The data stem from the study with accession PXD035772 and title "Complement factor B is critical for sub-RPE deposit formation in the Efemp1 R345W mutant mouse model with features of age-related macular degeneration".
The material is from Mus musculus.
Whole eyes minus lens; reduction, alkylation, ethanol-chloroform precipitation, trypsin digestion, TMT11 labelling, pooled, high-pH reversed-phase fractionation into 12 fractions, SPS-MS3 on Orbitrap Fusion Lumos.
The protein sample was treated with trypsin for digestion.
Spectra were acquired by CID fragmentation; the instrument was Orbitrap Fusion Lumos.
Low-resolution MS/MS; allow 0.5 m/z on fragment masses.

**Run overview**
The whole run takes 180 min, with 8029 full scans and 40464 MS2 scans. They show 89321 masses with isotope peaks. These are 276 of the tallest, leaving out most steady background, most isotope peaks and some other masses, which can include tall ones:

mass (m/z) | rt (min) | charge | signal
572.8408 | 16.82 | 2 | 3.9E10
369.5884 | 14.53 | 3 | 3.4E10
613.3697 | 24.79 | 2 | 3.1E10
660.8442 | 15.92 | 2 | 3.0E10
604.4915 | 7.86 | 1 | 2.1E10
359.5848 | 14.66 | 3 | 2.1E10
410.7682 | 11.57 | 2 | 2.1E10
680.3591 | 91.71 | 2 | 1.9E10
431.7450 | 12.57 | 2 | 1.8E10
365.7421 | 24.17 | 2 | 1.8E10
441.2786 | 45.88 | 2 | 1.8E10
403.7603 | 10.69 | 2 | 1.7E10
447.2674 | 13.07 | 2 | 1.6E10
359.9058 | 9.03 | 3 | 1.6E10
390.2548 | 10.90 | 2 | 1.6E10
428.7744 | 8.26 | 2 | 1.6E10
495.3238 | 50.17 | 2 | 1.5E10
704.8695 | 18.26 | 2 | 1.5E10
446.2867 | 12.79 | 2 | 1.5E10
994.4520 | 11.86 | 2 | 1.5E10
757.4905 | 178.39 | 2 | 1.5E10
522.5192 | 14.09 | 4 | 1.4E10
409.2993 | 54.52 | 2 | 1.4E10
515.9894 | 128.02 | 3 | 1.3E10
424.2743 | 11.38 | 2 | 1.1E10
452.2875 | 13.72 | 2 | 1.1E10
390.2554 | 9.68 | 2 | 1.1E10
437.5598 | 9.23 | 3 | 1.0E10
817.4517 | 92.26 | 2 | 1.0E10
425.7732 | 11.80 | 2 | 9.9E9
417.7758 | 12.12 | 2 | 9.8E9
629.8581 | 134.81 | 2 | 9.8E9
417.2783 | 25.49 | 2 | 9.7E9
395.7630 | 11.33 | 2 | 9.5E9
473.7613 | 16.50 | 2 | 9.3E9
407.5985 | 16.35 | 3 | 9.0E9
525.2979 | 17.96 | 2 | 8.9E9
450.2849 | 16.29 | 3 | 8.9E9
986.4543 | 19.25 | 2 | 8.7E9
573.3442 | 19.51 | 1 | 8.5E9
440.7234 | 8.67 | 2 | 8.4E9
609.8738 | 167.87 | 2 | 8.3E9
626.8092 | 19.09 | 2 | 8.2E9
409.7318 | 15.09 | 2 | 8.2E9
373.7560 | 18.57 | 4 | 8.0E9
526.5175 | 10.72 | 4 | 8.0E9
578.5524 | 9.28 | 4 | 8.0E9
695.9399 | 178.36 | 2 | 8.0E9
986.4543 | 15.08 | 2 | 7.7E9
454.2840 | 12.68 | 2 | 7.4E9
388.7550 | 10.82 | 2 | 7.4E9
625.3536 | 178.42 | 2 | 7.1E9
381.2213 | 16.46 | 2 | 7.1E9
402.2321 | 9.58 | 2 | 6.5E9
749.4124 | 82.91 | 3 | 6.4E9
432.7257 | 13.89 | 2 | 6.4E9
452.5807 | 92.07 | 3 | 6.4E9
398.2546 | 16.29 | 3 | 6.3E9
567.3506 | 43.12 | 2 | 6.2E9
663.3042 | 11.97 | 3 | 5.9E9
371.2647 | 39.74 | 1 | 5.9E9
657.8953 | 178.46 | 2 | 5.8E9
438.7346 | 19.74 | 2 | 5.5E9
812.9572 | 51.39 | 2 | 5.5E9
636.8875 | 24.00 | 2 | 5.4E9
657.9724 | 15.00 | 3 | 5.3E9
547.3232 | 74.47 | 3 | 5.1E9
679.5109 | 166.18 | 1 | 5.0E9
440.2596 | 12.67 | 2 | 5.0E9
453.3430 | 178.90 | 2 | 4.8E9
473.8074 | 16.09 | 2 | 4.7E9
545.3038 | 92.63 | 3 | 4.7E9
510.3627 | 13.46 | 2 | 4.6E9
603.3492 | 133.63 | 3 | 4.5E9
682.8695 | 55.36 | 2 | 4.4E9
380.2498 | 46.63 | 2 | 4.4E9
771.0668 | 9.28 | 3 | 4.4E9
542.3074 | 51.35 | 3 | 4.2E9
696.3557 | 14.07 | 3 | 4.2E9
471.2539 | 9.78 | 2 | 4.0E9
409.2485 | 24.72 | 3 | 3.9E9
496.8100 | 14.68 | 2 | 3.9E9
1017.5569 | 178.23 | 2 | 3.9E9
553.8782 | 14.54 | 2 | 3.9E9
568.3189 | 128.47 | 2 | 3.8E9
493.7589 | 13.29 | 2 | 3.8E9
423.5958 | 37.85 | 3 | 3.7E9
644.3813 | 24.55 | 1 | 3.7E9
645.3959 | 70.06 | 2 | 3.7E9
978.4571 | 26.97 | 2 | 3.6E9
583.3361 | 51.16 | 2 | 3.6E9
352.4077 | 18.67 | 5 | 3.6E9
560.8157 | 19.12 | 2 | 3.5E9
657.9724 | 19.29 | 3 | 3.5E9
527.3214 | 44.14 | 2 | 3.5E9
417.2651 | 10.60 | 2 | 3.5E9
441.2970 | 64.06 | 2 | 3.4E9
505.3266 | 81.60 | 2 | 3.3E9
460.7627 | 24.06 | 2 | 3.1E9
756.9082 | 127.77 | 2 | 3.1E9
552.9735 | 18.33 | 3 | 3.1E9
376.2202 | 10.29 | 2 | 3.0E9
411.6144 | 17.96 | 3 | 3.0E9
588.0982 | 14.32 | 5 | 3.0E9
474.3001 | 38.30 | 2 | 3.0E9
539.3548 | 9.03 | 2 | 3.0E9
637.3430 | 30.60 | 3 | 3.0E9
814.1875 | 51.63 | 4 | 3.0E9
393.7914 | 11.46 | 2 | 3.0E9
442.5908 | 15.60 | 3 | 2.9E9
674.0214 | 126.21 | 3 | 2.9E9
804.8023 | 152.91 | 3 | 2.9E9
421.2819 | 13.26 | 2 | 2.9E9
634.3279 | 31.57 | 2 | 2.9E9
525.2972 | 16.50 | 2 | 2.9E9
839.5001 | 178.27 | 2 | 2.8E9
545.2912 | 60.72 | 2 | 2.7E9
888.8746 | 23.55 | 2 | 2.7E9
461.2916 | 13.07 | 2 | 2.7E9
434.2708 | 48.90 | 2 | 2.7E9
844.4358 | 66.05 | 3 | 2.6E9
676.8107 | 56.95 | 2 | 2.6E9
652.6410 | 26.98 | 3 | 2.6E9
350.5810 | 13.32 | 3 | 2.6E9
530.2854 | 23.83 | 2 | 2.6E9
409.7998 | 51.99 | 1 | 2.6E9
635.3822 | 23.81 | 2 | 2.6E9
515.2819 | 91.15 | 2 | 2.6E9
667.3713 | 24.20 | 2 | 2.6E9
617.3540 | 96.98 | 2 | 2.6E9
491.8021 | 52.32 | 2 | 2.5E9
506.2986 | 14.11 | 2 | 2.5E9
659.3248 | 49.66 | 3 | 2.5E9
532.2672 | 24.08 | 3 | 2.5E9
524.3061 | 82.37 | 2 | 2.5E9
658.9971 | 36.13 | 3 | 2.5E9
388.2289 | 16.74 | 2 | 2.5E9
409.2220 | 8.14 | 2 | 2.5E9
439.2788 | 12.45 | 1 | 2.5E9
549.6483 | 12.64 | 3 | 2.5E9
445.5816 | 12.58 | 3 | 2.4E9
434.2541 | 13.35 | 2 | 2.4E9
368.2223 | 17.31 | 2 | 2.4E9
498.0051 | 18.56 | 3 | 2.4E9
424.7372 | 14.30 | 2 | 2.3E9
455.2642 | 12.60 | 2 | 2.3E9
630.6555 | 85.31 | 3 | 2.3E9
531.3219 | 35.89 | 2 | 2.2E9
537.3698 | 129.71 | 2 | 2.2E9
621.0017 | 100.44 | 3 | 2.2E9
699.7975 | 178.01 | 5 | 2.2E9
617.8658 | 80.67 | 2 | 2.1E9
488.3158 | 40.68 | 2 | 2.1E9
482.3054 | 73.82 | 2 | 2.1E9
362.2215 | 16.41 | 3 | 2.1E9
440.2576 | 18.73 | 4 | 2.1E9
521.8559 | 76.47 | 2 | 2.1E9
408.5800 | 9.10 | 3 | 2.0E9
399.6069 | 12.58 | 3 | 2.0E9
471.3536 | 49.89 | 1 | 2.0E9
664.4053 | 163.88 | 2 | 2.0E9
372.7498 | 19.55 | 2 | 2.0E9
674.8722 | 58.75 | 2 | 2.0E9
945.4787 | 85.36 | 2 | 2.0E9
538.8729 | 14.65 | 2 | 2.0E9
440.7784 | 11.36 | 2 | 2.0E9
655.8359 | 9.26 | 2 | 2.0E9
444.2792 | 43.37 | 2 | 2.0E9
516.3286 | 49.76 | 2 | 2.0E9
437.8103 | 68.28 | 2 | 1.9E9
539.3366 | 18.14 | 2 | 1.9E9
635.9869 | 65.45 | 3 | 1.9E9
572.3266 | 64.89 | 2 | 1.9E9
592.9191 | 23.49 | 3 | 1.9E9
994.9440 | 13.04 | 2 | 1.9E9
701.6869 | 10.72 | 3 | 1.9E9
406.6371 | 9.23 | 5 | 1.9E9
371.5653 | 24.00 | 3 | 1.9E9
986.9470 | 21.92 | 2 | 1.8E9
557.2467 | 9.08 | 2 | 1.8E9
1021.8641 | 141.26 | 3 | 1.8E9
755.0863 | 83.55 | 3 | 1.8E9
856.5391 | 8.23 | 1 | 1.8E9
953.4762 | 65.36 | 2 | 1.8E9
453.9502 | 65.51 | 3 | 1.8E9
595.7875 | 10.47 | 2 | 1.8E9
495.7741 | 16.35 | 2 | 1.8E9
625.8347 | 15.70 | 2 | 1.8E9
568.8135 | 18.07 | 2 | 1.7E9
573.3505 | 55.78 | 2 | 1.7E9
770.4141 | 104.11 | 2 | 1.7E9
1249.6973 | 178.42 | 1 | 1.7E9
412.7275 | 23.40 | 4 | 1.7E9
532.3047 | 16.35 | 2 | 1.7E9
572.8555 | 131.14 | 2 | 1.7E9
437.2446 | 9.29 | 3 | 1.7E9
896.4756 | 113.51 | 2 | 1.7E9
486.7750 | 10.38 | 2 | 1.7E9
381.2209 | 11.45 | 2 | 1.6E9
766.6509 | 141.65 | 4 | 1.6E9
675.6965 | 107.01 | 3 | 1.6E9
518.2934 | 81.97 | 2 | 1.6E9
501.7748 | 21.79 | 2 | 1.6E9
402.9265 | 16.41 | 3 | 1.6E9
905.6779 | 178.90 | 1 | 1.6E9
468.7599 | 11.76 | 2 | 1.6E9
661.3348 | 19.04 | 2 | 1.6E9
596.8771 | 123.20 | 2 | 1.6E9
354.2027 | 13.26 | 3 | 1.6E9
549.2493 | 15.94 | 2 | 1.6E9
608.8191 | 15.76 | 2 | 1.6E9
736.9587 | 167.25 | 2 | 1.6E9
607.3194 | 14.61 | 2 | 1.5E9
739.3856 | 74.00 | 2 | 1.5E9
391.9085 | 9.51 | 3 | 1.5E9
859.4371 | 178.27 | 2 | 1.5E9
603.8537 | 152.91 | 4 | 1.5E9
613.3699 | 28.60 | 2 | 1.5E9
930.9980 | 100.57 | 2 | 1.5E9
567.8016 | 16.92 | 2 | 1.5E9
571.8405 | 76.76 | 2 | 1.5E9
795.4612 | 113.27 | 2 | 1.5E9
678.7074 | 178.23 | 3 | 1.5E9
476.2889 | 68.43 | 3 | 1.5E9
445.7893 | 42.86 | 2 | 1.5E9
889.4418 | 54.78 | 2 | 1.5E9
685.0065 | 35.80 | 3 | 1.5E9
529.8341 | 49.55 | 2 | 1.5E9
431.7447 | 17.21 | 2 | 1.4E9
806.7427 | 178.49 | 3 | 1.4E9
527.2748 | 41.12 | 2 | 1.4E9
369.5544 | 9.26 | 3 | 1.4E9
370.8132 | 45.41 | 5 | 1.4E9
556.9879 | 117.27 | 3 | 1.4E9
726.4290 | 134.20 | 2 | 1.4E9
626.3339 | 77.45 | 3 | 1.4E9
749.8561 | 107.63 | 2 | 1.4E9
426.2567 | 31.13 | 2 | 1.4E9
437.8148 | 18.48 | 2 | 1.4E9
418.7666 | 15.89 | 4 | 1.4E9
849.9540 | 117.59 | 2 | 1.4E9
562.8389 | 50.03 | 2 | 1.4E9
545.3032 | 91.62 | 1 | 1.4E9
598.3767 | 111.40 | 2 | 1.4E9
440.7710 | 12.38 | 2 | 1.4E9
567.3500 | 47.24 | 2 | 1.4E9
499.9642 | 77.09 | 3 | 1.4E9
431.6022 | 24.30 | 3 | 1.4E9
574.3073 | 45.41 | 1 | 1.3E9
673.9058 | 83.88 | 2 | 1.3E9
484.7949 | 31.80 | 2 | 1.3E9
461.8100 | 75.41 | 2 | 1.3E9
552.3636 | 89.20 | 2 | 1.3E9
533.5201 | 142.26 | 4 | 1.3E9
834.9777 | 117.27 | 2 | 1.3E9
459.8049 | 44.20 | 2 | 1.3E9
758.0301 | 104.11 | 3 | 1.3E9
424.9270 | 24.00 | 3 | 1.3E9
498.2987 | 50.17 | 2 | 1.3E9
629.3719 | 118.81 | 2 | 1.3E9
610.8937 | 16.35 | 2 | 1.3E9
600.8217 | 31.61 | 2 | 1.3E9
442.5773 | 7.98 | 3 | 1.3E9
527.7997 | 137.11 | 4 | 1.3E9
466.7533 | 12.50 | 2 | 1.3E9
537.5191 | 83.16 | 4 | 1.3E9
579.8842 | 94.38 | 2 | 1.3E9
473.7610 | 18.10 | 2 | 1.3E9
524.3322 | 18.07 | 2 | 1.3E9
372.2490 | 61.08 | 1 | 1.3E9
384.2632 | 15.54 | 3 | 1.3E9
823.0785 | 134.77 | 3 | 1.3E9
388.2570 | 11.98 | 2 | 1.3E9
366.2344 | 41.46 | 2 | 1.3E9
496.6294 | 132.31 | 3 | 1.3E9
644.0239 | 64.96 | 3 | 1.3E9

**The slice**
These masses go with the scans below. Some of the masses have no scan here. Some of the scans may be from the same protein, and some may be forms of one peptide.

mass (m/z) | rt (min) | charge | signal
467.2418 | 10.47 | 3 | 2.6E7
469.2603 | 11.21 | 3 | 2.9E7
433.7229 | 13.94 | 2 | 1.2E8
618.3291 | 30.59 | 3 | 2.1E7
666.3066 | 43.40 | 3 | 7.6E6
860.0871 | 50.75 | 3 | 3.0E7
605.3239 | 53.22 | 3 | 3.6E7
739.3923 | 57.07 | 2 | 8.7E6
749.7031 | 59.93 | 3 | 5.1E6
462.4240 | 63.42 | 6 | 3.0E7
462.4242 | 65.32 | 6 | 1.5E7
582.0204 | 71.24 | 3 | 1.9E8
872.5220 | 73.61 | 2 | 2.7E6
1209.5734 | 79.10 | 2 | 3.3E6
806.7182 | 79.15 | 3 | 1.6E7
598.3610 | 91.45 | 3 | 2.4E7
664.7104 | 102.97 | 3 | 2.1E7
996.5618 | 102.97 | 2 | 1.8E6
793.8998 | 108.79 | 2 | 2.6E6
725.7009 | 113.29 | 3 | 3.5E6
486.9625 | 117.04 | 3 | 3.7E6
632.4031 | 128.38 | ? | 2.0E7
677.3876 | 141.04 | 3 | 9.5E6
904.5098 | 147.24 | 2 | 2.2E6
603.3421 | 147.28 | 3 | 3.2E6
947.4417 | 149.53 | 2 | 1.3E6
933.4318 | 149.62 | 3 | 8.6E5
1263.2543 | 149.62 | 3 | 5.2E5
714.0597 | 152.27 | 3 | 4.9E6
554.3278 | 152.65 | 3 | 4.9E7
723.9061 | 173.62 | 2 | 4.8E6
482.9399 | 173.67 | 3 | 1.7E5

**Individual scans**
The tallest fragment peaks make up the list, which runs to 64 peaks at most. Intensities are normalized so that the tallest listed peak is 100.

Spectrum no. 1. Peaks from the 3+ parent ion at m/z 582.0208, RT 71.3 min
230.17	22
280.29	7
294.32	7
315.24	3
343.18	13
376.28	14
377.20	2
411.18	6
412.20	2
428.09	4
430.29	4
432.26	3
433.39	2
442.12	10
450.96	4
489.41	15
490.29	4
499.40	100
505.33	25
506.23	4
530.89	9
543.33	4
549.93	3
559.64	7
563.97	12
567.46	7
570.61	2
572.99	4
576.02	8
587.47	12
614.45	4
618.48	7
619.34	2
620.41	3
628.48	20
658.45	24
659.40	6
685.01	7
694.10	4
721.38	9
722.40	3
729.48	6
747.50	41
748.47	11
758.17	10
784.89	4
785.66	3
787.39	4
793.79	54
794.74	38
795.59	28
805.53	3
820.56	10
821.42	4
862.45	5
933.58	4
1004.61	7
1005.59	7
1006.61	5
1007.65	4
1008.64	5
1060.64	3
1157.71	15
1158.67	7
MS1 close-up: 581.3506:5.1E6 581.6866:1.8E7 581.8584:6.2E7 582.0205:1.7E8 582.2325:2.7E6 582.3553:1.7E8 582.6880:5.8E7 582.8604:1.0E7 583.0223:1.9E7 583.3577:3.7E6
Fragment matches: 376.28 is y1, 489.41 is y2, 618.48 is y3, 747.50 is y4, 862.45 is y5, 1060.64 is y7, 530.89 is y7++, 1157.71 is y8, 587.47 is b1, 294.32 is b1++, 343.18 is b2++, 442.12 is b4++, 499.40 is b5++, 563.97 is b6++, 628.48 is b7++, 685.01 is b8++, 729.48 is y4-H2O, 576.02 is parent-H2O+++, 377.20 is y1 isotope, 490.29 is y2 isotope, 619.34 is y3 isotope, 748.47 is y4 isotope, 1158.67 is y8 isotope
Best hit: (tmt)-K(tmt)PPTDEELK(tmt)
Confidence: very high, 99%

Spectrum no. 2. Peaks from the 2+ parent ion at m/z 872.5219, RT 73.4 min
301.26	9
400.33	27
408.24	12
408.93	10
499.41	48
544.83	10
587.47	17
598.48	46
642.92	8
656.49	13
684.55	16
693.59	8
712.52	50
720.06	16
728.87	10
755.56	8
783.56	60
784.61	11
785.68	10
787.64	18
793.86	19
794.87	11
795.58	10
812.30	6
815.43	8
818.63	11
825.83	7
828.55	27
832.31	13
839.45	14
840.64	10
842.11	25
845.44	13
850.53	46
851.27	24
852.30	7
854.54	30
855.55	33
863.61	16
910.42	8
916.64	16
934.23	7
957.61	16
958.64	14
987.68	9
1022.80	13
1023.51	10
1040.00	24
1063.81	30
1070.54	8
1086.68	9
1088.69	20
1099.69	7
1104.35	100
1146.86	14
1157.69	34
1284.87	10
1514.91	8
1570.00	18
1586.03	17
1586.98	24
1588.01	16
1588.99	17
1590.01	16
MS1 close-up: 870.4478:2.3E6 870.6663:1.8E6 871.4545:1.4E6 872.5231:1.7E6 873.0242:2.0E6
Fragment matches: 656.49 is y6, 828.55 is y8, 957.61 is y9, 1086.68 is y10, 1157.69 is y11, 587.47 is b1, 787.64 is b3, 916.64 is b4, 987.68 is b5, 1088.69 is b6, 1284.87 is b8, 642.92 is b8++, 693.59 is b9++, 1570.00 is b11, 863.61 is parent-H2O++
Best hit: (tmt)-K(tmt)AEEATPVTALR
Confidence: very high, 99%

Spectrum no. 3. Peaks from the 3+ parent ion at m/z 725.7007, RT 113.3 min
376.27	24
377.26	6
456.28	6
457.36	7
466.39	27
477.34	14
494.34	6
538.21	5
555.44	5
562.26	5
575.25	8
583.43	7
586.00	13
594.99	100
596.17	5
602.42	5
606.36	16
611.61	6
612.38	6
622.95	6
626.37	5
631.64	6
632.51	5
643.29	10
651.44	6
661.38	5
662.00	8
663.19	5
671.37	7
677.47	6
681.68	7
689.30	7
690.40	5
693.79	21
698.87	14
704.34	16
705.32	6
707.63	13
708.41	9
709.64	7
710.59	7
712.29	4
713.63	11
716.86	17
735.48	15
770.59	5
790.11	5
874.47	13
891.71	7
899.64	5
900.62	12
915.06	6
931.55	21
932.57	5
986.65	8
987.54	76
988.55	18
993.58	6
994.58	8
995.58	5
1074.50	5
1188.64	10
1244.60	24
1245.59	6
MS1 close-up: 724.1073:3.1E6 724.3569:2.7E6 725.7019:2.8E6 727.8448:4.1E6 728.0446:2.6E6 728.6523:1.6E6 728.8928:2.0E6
Fragment matches: 376.27 is y1, 477.34 is y2, 606.36 is y3, 735.48 is y4, 931.55 is y6, 466.39 is y6++, 1188.64 is y8, 594.99 is y8++, 651.44 is y9++, 575.25 is b3, 874.47 is b6, 987.54 is b7, 494.34 is b7++, 1244.60 is b9, 622.95 is b9++, 671.37 is b10++, 900.62 is b14++, 586.00 is y8-H2O++, 377.26 is y1 isotope, 932.57 is y6 isotope, 988.55 is b7 isotope, 1245.59 is b9 isotope
Best hit: (tmt)-SEEPSDLPC(cam)PVEETK(tmt)
Confidence: very high, 99%

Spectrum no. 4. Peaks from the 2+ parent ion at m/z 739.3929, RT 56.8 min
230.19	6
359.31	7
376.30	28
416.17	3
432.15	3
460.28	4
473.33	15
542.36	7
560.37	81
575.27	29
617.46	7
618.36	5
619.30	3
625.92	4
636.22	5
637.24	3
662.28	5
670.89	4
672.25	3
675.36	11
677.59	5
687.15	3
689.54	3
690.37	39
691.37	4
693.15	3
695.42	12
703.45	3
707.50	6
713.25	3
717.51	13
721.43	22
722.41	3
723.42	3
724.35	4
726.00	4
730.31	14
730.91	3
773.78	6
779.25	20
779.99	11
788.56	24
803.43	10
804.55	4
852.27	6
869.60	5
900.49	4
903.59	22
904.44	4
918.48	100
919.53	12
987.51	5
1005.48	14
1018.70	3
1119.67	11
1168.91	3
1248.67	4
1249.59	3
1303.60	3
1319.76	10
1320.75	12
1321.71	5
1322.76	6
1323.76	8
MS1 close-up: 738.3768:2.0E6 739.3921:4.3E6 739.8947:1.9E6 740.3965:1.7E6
Fragment matches: 376.30 is y1, 473.33 is y2, 560.37 is y3, 675.36 is y4, 788.56 is y5, 903.59 is y6, 1018.70 is y7, 1119.67 is y8, 460.28 is b2, 575.27 is b3, 690.37 is b4, 803.43 is b5, 918.48 is b6, 1005.48 is b7, 542.36 is y3-H2O, 672.25 is b4-H2O, 900.49 is b6-H2O, 987.51 is b7-H2O, 730.31 is parent-H2O++, 691.37 is b4 isotope, 804.55 is b5 isotope, 904.44 is y6 isotope, 919.53 is b6 isotope
Best hit: (tmt)-ETDDIDSPK(tmt)
Confidence: very high, 99%

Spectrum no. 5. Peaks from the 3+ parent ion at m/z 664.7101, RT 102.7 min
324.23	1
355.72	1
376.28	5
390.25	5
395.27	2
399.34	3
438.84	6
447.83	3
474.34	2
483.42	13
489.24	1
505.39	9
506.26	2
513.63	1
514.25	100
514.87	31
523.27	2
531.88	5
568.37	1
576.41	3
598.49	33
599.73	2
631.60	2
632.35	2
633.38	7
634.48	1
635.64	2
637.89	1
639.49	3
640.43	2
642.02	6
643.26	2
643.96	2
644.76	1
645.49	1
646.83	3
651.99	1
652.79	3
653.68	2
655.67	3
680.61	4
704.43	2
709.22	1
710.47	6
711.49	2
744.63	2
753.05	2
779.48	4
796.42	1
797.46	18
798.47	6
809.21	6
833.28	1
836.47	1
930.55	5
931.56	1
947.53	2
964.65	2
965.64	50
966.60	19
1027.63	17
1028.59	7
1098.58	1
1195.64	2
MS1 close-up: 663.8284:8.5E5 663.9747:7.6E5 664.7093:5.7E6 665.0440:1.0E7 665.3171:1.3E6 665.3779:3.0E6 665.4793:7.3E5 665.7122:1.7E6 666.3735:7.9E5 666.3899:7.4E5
Fragment matches: 376.28 is y1, 505.39 is y2, 633.38 is y3, 704.43 is y4, 930.55 is y6, 1027.63 is y7, 514.25 is y7++, 1195.64 is y9, 598.49 is y9++, 642.02 is y10++, 639.49 is b5, 710.47 is b6, 797.46 is b7, 447.83 is b8++, 965.64 is b9, 483.42 is b9++, 531.88 is b10++, 680.61 is b13++, 744.63 is b14++, 809.21 is b15++, 779.48 is b7-H2O, 438.84 is b8-H2O++, 474.34 is b9-H2O++, 506.26 is y2 isotope, 634.48 is y3 isotope, 711.49 is b6 isotope, 798.47 is b7 isotope, 931.56 is y6 isotope, 966.60 is b9 isotope, 1028.59 is y7 isotope
Best hit: (tmt)-PGLAAASPAPPEAQEK(tmt)
Confidence: very high, 99%

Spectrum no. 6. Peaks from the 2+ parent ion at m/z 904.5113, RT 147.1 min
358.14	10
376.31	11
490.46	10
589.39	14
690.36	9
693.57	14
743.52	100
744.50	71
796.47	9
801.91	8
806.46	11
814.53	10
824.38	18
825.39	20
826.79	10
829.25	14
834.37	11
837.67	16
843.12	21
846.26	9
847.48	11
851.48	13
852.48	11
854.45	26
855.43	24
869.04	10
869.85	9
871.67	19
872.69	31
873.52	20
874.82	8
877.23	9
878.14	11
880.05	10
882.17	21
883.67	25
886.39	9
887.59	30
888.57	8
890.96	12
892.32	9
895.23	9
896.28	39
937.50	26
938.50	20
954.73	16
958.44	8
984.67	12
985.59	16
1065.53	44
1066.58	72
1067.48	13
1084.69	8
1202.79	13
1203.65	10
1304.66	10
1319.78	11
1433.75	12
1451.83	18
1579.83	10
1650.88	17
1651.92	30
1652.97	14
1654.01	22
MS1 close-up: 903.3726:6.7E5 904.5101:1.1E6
Fragment matches: 376.31 is y1, 490.46 is y2, 589.39 is y3, 743.52 is y5, 984.67 is y7, 1202.79 is y9, 358.14 is b1, 824.38 is b5, 937.50 is b6, 1065.53 is b7, 854.45 is y6-NH3, 1433.75 is y11-NH3, 806.46 is b5-H2O, 796.47 is a5, 1203.65 is y9 isotope
Best hit: (tmt)-QFTSMLQPGVNK(tmt)
Confidence: very high, 99%

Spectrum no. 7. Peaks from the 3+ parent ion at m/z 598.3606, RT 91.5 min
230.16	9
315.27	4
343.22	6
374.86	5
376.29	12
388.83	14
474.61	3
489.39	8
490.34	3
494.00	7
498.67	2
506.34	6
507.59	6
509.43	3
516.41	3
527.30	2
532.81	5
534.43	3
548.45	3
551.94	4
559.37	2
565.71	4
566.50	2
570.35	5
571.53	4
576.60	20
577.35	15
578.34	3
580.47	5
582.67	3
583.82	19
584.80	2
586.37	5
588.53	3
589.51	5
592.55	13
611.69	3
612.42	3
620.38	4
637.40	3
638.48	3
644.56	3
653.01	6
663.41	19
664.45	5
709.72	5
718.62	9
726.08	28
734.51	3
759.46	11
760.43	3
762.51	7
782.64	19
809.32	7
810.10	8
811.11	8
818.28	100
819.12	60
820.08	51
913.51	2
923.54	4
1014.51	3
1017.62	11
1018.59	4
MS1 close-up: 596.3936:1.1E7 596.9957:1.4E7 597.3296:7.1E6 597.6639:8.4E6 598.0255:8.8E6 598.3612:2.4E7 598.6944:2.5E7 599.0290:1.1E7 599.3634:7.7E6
Fragment matches: 376.29 is y1, 489.39 is y2, 576.60 is y3, 663.41 is y4, 762.51 is y5, 1017.62 is y8, 509.43 is y8++, 726.08 is y11++, 343.22 is b1, 506.34 is b2, 620.38 is b3, 388.83 is b4++, 516.41 is b7++, 653.01 is b10++, 559.37 is y3-NH3, 759.46 is b4-NH3, 315.27 is a1, 592.55 is parent-H2O+++, 490.34 is y2 isotope, 664.45 is y4 isotope, 760.43 is b4-NH3 isotope, 1018.59 is y8 isotope
Best hit: (tmt)-LYNRPGTVSSLK(tmt)
Confidence: very high, 99%

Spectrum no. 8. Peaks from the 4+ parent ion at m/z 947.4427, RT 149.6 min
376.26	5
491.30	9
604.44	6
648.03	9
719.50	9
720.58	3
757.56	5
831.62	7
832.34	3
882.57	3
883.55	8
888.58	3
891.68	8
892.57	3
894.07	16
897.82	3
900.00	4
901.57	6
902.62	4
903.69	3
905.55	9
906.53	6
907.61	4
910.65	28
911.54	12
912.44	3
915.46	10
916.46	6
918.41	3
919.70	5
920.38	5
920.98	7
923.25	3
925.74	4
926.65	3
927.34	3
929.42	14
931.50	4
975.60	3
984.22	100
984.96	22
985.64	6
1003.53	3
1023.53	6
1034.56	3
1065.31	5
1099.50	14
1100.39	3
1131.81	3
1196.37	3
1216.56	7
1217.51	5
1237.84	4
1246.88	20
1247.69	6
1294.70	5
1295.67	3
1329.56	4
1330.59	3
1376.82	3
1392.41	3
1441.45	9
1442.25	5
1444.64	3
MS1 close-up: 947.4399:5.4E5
Fragment matches: 376.26 is y1, 491.30 is y2, 604.44 is y3, 719.50 is y4, 905.55 is y5, 1034.56 is y6, 1294.70 is y8, 648.03 is y8++, 910.65 is y13++, 1392.41 is y23++, 1003.53 is b7, 1444.64 is b12, 891.68 is b15++, 984.22 is b17++, 1246.88 is b22++, 1376.82 is b24++, 1441.45 is b25++, 720.58 is y4 isotope, 906.53 is y5 isotope, 1295.67 is y8 isotope
Best hit: (tmt)-EGDTQNEPSGEAHSLGQPPDDTPYEWDLDK(tmt) via the M+1 peak
Confidence: high, 90%

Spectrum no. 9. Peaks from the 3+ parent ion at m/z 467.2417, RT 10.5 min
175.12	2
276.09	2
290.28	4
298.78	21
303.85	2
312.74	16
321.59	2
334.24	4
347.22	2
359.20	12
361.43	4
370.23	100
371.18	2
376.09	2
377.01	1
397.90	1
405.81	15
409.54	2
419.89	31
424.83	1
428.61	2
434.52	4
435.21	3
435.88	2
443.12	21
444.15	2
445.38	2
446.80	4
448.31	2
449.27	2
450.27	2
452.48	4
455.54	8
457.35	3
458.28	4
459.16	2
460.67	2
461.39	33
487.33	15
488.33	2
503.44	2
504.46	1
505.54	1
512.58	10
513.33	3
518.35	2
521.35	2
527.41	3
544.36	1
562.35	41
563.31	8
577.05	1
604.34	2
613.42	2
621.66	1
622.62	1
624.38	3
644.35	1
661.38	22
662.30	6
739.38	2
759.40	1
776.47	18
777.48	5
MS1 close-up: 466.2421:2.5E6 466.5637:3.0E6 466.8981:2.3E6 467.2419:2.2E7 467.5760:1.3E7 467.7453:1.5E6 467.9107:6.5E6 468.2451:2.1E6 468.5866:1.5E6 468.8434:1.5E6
Fragment matches: 175.12 is y1, 347.22 is y3, 562.35 is y5, 661.38 is y6, 776.47 is y7, 457.35 is y8++, 521.35 is y9++, 359.20 is b1, 487.33 is b2, 624.38 is b3, 312.74 is b3++, 370.23 is b4++, 419.89 is b5++, 527.41 is b7++, 613.42 is b9++, 488.33 is b2 isotope, 563.31 is y5 isotope, 662.30 is y6 isotope, 777.48 is y7 isotope
Best hit: (tmt)-EQHDVTNATR
Confidence: very high, 99%

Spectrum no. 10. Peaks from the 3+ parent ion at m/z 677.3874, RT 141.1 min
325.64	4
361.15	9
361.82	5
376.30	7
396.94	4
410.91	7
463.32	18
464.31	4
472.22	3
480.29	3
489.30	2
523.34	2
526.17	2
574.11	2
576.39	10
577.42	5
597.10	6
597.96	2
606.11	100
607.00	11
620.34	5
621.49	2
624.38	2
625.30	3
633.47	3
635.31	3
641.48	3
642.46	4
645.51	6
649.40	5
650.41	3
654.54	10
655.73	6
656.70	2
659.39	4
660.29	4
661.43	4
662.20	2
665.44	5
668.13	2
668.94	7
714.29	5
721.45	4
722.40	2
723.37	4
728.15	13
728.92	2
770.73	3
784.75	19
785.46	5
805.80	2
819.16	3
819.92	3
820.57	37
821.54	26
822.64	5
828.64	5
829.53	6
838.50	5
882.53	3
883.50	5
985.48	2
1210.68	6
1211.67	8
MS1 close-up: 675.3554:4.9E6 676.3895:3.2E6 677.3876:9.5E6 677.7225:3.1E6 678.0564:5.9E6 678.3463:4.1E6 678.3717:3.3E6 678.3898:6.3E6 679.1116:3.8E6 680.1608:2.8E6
Fragment matches: 376.30 is y1, 463.32 is y2, 576.39 is y3, 838.50 is y5, 985.48 is y6, 1210.68 is y8, 606.11 is y8++, 480.29 is b2, 721.45 is b5, 361.15 is b5++, 820.57 is b6, 654.54 is b10++, 728.15 is b11++, 784.75 is b12++, 464.31 is y2 isotope, 577.42 is y3 isotope, 722.40 is b5 isotope
Best hit: (tmt)-IHVAAVPQM(ox)DFISK(tmt)
Confidence: very high, 99%

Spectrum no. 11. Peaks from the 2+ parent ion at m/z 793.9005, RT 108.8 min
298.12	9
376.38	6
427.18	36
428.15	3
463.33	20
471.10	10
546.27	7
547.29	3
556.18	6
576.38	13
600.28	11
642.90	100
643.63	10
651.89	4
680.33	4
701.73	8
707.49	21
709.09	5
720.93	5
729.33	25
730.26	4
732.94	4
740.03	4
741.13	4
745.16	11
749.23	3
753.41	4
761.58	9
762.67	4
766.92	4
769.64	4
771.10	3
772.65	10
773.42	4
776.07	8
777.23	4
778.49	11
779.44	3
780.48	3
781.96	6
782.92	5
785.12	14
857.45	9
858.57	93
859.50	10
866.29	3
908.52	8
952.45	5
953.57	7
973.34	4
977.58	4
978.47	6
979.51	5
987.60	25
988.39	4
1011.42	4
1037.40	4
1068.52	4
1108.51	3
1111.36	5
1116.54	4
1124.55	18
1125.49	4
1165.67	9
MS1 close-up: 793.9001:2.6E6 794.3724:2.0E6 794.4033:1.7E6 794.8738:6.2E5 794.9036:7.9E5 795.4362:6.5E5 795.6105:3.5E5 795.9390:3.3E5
Fragment matches: 376.38 is y1, 463.33 is y2, 576.38 is y3, 761.58 is y5, 858.57 is y6, 987.60 is y7, 642.90 is y10++, 707.49 is y11++, 471.10 is b4, 600.28 is b5, 729.33 is b6, 1011.42 is b9, 1124.55 is b10, 785.12 is parent-H2O++, 730.26 is b6 isotope, 762.67 is y5 isotope, 859.50 is y6 isotope, 1125.49 is b10 isotope
Best hit: (ac)-MEPAEEPGQISK(tmt)
Confidence: very high, 99%

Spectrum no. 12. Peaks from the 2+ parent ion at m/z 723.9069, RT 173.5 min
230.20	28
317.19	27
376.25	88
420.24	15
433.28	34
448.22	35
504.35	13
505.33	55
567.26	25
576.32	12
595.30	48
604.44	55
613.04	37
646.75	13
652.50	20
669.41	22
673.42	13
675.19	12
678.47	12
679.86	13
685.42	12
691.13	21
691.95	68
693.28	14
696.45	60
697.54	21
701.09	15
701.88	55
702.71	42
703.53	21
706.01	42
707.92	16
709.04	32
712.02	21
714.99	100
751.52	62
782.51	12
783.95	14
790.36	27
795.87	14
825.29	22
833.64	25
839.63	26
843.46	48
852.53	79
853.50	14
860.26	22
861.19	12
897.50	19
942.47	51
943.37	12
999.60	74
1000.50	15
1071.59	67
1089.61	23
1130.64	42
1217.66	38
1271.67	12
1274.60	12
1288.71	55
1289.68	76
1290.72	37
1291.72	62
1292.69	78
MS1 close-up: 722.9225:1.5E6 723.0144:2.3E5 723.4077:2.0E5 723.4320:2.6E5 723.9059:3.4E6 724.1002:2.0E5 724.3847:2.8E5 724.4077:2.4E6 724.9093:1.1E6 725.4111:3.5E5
Fragment matches: 505.33 is y2, 604.44 is y3, 751.52 is y4, 852.53 is y5, 999.60 is y6, 1130.64 is y7, 317.19 is b1, 448.22 is b2, 595.30 is b3, 696.45 is b4, 843.46 is b5, 942.47 is b6, 1071.59 is b7, 678.47 is b4-H2O, 420.24 is a2, 567.26 is a3, 376.25 is y1 or y4++, 714.99 is parent-H2O++, 697.54 is b4 isotope, 853.50 is y5 isotope, 943.37 is b6 isotope, 1000.50 is y6 isotope
Best hit: (tmt)-SMFTFVEK(tmt)
Confidence: very high, 99%

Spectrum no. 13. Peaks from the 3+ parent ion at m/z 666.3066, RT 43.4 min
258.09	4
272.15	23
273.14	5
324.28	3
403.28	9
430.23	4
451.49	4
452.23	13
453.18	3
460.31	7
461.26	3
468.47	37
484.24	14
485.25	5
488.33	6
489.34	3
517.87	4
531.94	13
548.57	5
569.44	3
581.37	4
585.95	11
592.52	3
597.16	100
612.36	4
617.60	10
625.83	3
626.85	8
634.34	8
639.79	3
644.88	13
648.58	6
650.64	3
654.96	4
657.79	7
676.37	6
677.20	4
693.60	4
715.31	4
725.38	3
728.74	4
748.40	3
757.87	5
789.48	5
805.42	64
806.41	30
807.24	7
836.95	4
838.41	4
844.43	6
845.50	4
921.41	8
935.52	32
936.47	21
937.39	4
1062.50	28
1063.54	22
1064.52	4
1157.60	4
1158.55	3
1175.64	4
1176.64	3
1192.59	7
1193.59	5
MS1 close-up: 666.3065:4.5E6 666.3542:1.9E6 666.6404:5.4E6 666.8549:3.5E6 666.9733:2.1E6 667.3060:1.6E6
Fragment matches: 272.15 is y2, 484.24 is y4, 612.36 is y5, 838.41 is y7, 935.52 is y8, 468.47 is y8++, 1192.59 is y10, 597.16 is y10++, 725.38 is y12++, 676.37 is b4, 805.42 is b5, 403.28 is b5++, 1062.50 is b7, 531.94 is b7++, 485.25 is y4 isotope, 806.41 is b5 isotope, 936.47 is y8 isotope, 1063.54 is b7 isotope, 1193.59 is y10 isotope
Best hit: (tmt)-AC(cam)SQEPC(cam)PPEQPDPR
Confidence: very high, 99%

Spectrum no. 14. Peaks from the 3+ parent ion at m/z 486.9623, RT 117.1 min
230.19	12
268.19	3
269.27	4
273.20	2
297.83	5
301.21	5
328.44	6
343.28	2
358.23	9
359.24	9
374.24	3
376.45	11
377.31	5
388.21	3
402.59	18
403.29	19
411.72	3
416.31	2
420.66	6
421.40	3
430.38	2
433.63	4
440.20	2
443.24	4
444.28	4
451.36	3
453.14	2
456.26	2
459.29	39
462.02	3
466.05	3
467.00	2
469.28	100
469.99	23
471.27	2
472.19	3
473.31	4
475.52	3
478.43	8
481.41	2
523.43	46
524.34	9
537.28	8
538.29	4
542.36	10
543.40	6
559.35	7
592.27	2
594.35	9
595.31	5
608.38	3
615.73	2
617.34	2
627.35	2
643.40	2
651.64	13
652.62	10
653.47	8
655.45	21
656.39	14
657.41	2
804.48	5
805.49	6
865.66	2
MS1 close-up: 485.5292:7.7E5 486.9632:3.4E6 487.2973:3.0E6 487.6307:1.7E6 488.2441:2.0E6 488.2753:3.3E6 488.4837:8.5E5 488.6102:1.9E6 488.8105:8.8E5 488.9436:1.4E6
Fragment matches: 440.20 is y4, 537.28 is y5, 594.35 is y6, 297.83 is y6++, 804.48 is y8, 402.59 is y8++, 459.29 is y9++, 343.28 is b1, 471.27 is b2, 542.36 is b3, 655.45 is b4, 865.66 is b6
Best hit: (tmt)-LQALPIGPGAHR
Confidence: very high, 98%

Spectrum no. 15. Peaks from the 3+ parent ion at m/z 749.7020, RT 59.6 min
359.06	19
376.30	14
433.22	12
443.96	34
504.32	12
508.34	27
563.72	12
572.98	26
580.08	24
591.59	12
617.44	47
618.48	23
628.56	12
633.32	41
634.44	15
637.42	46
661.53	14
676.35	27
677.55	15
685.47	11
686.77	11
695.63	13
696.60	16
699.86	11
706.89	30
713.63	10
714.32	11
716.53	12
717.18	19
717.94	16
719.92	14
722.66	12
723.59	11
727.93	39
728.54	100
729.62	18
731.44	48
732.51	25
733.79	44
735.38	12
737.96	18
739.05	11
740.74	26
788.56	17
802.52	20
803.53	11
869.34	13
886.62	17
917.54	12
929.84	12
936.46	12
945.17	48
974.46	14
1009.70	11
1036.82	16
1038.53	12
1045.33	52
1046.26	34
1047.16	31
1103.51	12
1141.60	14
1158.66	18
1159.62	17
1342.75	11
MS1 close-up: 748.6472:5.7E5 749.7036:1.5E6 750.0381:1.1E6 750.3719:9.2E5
Fragment matches: 359.06 is y3, 716.53 is y4, 886.62 is y6, 443.96 is y6++, 508.34 is y7++, 572.98 is y8++, 637.42 is y9++, 929.84 is y14++, 504.32 is b2, 633.32 is b3, 974.46 is b6, 1103.51 is b7, 945.17 is b12++, 634.44 is b3 isotope
Best hit: (tmt)-C(cam)NEDPEEEEGLK(tmt)PSR
Confidence: very high, 99%

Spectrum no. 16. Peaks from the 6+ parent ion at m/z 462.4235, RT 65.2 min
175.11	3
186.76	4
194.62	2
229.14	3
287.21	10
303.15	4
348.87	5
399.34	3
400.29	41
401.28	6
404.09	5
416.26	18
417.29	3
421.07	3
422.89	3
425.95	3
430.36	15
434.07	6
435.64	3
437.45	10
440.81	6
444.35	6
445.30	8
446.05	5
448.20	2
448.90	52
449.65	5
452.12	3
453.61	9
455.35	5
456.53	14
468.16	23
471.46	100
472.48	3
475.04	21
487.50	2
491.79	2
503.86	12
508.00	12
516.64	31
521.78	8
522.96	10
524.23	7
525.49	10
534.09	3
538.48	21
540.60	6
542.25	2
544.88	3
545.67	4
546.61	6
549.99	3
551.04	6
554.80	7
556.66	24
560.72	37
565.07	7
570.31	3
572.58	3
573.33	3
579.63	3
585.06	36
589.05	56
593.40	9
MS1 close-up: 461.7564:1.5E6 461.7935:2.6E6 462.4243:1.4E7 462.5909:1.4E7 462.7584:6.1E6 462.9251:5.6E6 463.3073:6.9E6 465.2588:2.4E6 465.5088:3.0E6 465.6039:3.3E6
Fragment matches: -
Best hit: not identified

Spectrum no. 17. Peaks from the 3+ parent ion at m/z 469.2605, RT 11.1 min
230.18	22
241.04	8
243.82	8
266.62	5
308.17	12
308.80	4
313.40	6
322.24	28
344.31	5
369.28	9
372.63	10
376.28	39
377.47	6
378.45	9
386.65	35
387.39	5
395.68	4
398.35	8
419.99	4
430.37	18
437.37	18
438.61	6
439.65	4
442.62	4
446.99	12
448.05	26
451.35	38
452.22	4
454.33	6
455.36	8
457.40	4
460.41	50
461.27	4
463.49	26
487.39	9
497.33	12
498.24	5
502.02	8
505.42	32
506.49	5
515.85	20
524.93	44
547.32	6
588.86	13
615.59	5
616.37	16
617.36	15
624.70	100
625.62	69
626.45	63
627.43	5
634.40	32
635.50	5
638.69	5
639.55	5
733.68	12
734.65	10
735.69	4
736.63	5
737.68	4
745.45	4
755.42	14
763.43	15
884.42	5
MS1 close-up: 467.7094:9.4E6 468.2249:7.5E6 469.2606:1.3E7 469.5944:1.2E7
Fragment matches: 376.28 is y1, 505.42 is y2, 634.40 is y3, 763.43 is y4, 369.28 is y7+++, 457.40 is b2, 322.24 is b4++, 386.65 is b5++, 451.35 is b6++, 515.85 is b7++, 487.39 is y2-H2O, 616.37 is y3-H2O, 463.49 is parent-H2O+++, 377.47 is y1 isotope, 506.49 is y2 isotope, 635.50 is y3 isotope
Best hit: (tmt)-AREGEEEK(tmt)
Confidence: moderate, 70%
Alternatives: (tmt)-RQEEEEK(tmt) (very low, 10%); something unlisted (very low, 20%)
The fragments do not clearly separate these candidates.

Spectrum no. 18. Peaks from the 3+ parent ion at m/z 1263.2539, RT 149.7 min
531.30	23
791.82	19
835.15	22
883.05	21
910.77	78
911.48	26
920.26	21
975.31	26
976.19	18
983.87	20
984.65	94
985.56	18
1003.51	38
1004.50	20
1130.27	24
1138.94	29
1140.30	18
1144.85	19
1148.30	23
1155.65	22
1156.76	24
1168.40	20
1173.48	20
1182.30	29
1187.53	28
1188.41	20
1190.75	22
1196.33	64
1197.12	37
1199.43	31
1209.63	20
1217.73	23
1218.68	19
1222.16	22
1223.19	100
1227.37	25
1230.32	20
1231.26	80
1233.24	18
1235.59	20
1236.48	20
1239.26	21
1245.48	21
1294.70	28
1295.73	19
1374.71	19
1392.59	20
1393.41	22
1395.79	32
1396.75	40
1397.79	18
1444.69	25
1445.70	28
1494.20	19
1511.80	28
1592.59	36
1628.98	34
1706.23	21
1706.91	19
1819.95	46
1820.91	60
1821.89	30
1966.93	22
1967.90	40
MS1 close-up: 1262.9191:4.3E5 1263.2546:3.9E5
Fragment matches: 1294.70 is y8, 1395.79 is y9, 1819.95 is y13, 910.77 is y13++, 1392.59 is y23++, 1628.98 is y27++, 531.30 is b3, 1245.48 is b10, 1374.71 is b11, 1445.70 is b12, 791.82 is b13++, 1967.90 is b17, 984.65 is b17++, 1138.94 is b20++, 1196.33 is b21++, 1592.59 is b27++, 883.05 is b15-H2O++, 911.48 is b16-H2O++, 1130.27 is b20-H2O++, 1187.53 is b21-H2O++, 1820.91 is y13 isotope
Best hit: (tmt)-EGDTQN(deam)EPSGEAHSLGQPPDDTPYEWDLDK(tmt) via the M+1 peak
Confidence: low, 60%
Alternatives: (tmt)-EGDTQ(deam)NEPSGEAHSLGQPPDDTPYEWDLDK(tmt) via the M+1 peak (very low, 15%); (tmt)-EGDTQNEPSGEAHSLGQ(deam)PPDDTPYEWDLDK(tmt) via the M+1 peak (very low, 5%); (tmt)-EGDTQNEPSGEAHSLGQPPDDTPYEWDLDK(tmt) via the M+2 peak (very low, 5%)
The 1 Da shift has two readings: isotope or deamidation.

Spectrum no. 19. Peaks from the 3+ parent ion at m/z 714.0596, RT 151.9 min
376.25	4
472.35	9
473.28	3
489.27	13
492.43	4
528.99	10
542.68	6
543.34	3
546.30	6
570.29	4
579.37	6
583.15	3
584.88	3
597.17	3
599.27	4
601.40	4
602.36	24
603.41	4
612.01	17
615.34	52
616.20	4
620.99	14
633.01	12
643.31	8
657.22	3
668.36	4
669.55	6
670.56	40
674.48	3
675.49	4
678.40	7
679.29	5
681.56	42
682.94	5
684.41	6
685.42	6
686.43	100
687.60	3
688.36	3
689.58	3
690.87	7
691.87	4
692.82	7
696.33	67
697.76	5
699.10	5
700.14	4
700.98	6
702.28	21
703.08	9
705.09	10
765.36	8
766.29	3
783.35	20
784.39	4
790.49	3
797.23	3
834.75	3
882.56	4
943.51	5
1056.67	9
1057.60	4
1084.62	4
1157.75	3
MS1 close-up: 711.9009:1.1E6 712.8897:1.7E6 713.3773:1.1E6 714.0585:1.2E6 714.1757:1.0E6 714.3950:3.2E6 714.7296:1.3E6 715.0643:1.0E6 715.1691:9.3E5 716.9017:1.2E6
Fragment matches: 376.25 is y1, 602.36 is y3, 783.35 is y4, 882.56 is y5, 1084.62 is y7, 599.27 is y8++, 615.34 is b4, 943.51 is b7, 472.35 is b7++, 1056.67 is b8, 528.99 is b8++, 1157.75 is b9, 685.42 is y4-H3PO4, 765.36 is y4-H2O, 620.99 is b10-H2O++, 670.56 is b11-H2O++, 681.56 is parent-H3PO4+++, 603.41 is y3 isotope, 616.20 is b4 isotope, 766.29 is y4-H2O isotope, 1057.60 is b8 isotope
Best hit: (tmt)-GISQTNLITTVT(ph)PEK(tmt)
Confidence: very high, 98%

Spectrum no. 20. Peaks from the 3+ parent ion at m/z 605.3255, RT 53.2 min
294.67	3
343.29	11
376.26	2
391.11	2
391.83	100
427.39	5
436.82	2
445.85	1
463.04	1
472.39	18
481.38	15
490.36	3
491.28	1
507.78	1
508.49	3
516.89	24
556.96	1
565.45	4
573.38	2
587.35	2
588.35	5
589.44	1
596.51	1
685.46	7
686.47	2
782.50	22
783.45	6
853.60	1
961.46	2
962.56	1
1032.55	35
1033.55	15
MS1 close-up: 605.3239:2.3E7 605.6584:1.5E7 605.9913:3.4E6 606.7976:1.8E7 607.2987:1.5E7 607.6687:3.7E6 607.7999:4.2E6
Fragment matches: 376.26 is y1, 588.35 is y3, 294.67 is y3++, 685.46 is y4, 343.29 is y4++, 782.50 is y5, 391.83 is y5++, 853.60 is y6, 427.39 is y6++, 961.46 is b7, 481.38 is b7++, 1032.55 is b8, 516.89 is b8++, 565.45 is b9++, 436.82 is b6-H2O++, 472.39 is b7-H2O++, 589.44 is y3 isotope, 686.47 is y4 isotope, 783.45 is y5 isotope, 962.56 is b7 isotope, 1033.55 is b8 isotope
Best hit: (tmt)-AEETETAAPPPDK(tmt)
Confidence: very high, 99%

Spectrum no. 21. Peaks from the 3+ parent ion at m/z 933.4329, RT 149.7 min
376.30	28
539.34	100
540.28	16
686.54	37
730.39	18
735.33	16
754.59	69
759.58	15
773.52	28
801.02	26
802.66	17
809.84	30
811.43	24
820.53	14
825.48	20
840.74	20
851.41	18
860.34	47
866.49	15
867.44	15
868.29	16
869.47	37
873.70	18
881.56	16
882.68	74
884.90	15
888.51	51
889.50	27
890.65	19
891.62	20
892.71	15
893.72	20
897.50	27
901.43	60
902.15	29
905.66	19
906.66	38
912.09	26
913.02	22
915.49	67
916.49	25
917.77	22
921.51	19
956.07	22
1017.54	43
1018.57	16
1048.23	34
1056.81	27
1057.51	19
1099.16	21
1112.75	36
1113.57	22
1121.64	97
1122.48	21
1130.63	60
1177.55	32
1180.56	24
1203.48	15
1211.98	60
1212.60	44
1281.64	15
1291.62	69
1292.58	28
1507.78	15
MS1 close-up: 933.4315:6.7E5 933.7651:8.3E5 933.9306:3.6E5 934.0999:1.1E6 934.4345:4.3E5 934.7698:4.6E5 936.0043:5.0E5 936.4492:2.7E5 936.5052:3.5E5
Fragment matches: 376.30 is y1, 539.34 is y2, 686.54 is y3, 773.52 is y4, 888.51 is y5, 1017.54 is y6, 1180.56 is y7, 1281.64 is y8, 1507.78 is y10, 754.59 is y10++, 811.43 is y11++, 730.39 is b5, 1177.55 is b8, 1291.62 is b9, 759.58 is b11++, 809.84 is b12++, 891.62 is b13++, 956.07 is b14++, 1130.63 is b17++, 1211.98 is b18++, 801.02 is b12-H2O++, 882.68 is b13-H2O++, 1048.23 is b16-H2O++, 1121.64 is b17-H2O++, 540.28 is y2 isotope, 889.50 is y5 isotope, 1018.57 is y6 isotope, 1292.58 is b9 isotope
Best hit: (tmt)-EAGENW(kyn)QENPETYEDSFYK(tmt)
Confidence: moderate, 80%
Alternatives: something unlisted (very low, 20%)

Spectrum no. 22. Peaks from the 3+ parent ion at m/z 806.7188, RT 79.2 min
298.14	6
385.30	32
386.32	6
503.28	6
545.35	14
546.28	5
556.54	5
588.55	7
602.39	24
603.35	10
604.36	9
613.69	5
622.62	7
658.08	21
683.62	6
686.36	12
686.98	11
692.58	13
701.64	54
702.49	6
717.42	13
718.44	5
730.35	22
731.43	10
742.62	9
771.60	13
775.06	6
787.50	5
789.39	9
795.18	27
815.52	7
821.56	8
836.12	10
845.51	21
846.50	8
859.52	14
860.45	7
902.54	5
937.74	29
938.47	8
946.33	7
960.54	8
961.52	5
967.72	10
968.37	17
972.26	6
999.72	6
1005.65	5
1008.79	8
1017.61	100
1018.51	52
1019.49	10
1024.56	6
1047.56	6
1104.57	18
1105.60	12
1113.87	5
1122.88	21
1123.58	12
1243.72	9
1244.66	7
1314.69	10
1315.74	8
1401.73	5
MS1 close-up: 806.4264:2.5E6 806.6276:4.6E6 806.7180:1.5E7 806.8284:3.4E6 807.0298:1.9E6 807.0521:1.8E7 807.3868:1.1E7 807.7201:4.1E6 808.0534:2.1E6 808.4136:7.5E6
Fragment matches: 385.30 is y3, 545.35 is y4, 602.39 is y5, 730.35 is y6, 859.52 is y7, 960.54 is y8, 1047.56 is y9, 1104.57 is y10, 588.55 is y11++, 1401.73 is y13, 701.64 is y13++, 787.50 is y15++, 503.28 is b3, 717.42 is b5, 845.51 is b6, 902.54 is b7, 1243.72 is b10, 1314.69 is b11, 658.08 is b11++, 686.36 is b12++, 937.74 is b17++, 1122.88 is b20++, 692.58 is y13-H2O++, 771.60 is b14-H2O++, 836.12 is b15-H2O++, 1017.61 is b18++ or b8, 386.32 is y3 isotope, 546.28 is y4 isotope, 603.35 is y5 isotope, 718.44 is b5 isotope, 731.43 is y6 isotope, 846.50 is b6 isotope, 860.45 is y7 isotope, 961.52 is y8 isotope, 1105.60 is y10 isotope, 1244.66 is b10 isotope, 1315.74 is b11 isotope
Best hit: (tmt)-SGETLQGDPEAGSTEQGC(cam)PLR
Confidence: very high, 99%

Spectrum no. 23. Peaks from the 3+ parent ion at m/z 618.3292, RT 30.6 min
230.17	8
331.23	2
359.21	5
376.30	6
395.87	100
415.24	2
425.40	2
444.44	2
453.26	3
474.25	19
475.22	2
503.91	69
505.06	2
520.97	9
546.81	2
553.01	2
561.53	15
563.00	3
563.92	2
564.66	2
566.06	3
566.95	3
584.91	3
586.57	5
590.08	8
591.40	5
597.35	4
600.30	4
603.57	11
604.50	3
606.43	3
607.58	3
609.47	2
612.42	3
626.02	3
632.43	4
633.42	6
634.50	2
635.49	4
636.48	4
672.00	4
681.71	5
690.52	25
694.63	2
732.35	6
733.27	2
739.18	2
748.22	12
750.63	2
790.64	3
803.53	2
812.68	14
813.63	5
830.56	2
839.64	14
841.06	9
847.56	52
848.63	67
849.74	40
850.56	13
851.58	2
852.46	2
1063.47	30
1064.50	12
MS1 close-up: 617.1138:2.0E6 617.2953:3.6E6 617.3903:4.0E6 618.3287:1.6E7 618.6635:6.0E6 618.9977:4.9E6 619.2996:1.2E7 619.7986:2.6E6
Fragment matches: 376.30 is y1, 790.64 is y3, 395.87 is y3++, 503.91 is y5++, 561.53 is y6++, 626.02 is y7++, 690.52 is y8++, 748.22 is y9++, 359.21 is b1, 474.25 is b2, 732.35 is b4, 847.56 is b5, 1063.47 is b7, 475.22 is b2 isotope, 733.27 is b4 isotope, 1064.50 is b7 isotope
Best hit: (tmt)-EDEEDTDGK(tmt)K(tmt)
Confidence: very high, 99%

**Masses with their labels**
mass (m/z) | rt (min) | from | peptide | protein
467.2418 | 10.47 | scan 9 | (tmt)-EQHDVTNATR | Ufl1
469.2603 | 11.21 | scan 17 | (tmt)-AREGEEEK(tmt) (uncertain) | -
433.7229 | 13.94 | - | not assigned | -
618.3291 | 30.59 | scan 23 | (tmt)-EDEEDTDGK(tmt)K(tmt) | Htatsf1
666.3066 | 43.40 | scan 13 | (tmt)-AC(cam)SQEPC(cam)PPEQPDPR | Adamtsl4
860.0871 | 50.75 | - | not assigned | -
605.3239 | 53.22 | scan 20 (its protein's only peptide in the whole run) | (tmt)-AEETETAAPPPDK(tmt) | Ppp4r2 (rests on one peptide)
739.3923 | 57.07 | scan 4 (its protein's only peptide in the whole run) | (tmt)-ETDDIDSPK(tmt) | Limch1 (rests on one peptide)
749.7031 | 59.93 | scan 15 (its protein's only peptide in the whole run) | (tmt)-C(cam)NEDPEEEEGLK(tmt)PSR | Scn7a (rests on one peptide)
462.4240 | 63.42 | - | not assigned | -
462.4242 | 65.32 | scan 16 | not assigned | -
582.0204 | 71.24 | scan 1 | (tmt)-K(tmt)PPTDEELK(tmt) | Dek
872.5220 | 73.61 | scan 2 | (tmt)-K(tmt)AEEATPVTALR | Epb41l3
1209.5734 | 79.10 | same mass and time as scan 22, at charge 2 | (tmt)-SGETLQGDPEAGSTEQGC(cam)PLR | Adamtsl4
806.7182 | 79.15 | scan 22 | (tmt)-SGETLQGDPEAGSTEQGC(cam)PLR | Adamtsl4
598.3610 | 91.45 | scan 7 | (tmt)-LYNRPGTVSSLK(tmt) | Dek
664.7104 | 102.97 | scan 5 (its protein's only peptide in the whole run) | (tmt)-PGLAAASPAPPEAQEK(tmt) | Cox17 (rests on one peptide)
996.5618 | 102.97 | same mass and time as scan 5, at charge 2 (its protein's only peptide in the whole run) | (tmt)-PGLAAASPAPPEAQEK(tmt) | Cox17 (rests on one peptide)
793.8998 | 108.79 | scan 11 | (ac)-MEPAEEPGQISK(tmt) | Ppp1r3a
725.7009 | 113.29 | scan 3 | (tmt)-SEEPSDLPC(cam)PVEETK(tmt) | Bod1l
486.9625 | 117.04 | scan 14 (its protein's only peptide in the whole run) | (tmt)-LQALPIGPGAHR | Fgd3 (rests on one peptide)
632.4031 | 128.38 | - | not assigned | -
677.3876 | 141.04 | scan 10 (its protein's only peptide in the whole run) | (tmt)-IHVAAVPQM(ox)DFISK(tmt) | Tyw5 (rests on one peptide)
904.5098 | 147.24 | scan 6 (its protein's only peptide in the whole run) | (tmt)-QFTSMLQPGVNK(tmt) | Hcn1 (rests on one peptide)
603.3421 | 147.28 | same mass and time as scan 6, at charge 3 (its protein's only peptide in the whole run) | (tmt)-QFTSMLQPGVNK(tmt) | Hcn1 (rests on one peptide)
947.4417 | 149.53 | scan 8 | (tmt)-EGDTQNEPSGEAHSLGQPPDDTPYEWDLDK(tmt) via the M+1 peak | Htatsf1
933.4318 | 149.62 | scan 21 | (tmt)-EAGENW(kyn)QENPETYEDSFYK(tmt) (uncertain) | Cacna2d1, if the peptide is right
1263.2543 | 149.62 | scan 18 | (tmt)-EGDTQN(deam)EPSGEAHSLGQPPDDTPYEWDLDK(tmt) via the M+1 peak (uncertain) | Htatsf1
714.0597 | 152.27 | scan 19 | (tmt)-GISQTNLITTVT(ph)PEK(tmt) | Epb41l3
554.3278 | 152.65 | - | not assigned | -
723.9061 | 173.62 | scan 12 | (tmt)-SMFTFVEK(tmt) | Synpo
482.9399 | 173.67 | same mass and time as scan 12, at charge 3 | (tmt)-SMFTFVEK(tmt) | Synpo

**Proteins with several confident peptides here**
- Scans 1 and 7: 2 peptides of Protein DEK (Dek, Q7TNV0). These scans cover residues 117-128 and 323-331 of its 380 residues.
- Scans 2 and 19: 2 peptides of Band 4.1-like protein 3 (Epb41l3, Q9WV92). These scans cover residues 484-498 and 513-524 of its 929 residues.
- Scans 8, 18 and 23: 2 peptides of 17S U2 SnRNP complex component HTATSF1 (Htatsf1, Q8BGC0). These scans cover residues 28-57 and 683-692 of its 757 residues.
- Scans 13 and 22: 2 peptides of ADAMTS-like protein 4 (Adamtsl4, Q80T21). These scans cover residues 337-351 and 836-856 of its 1036 residues.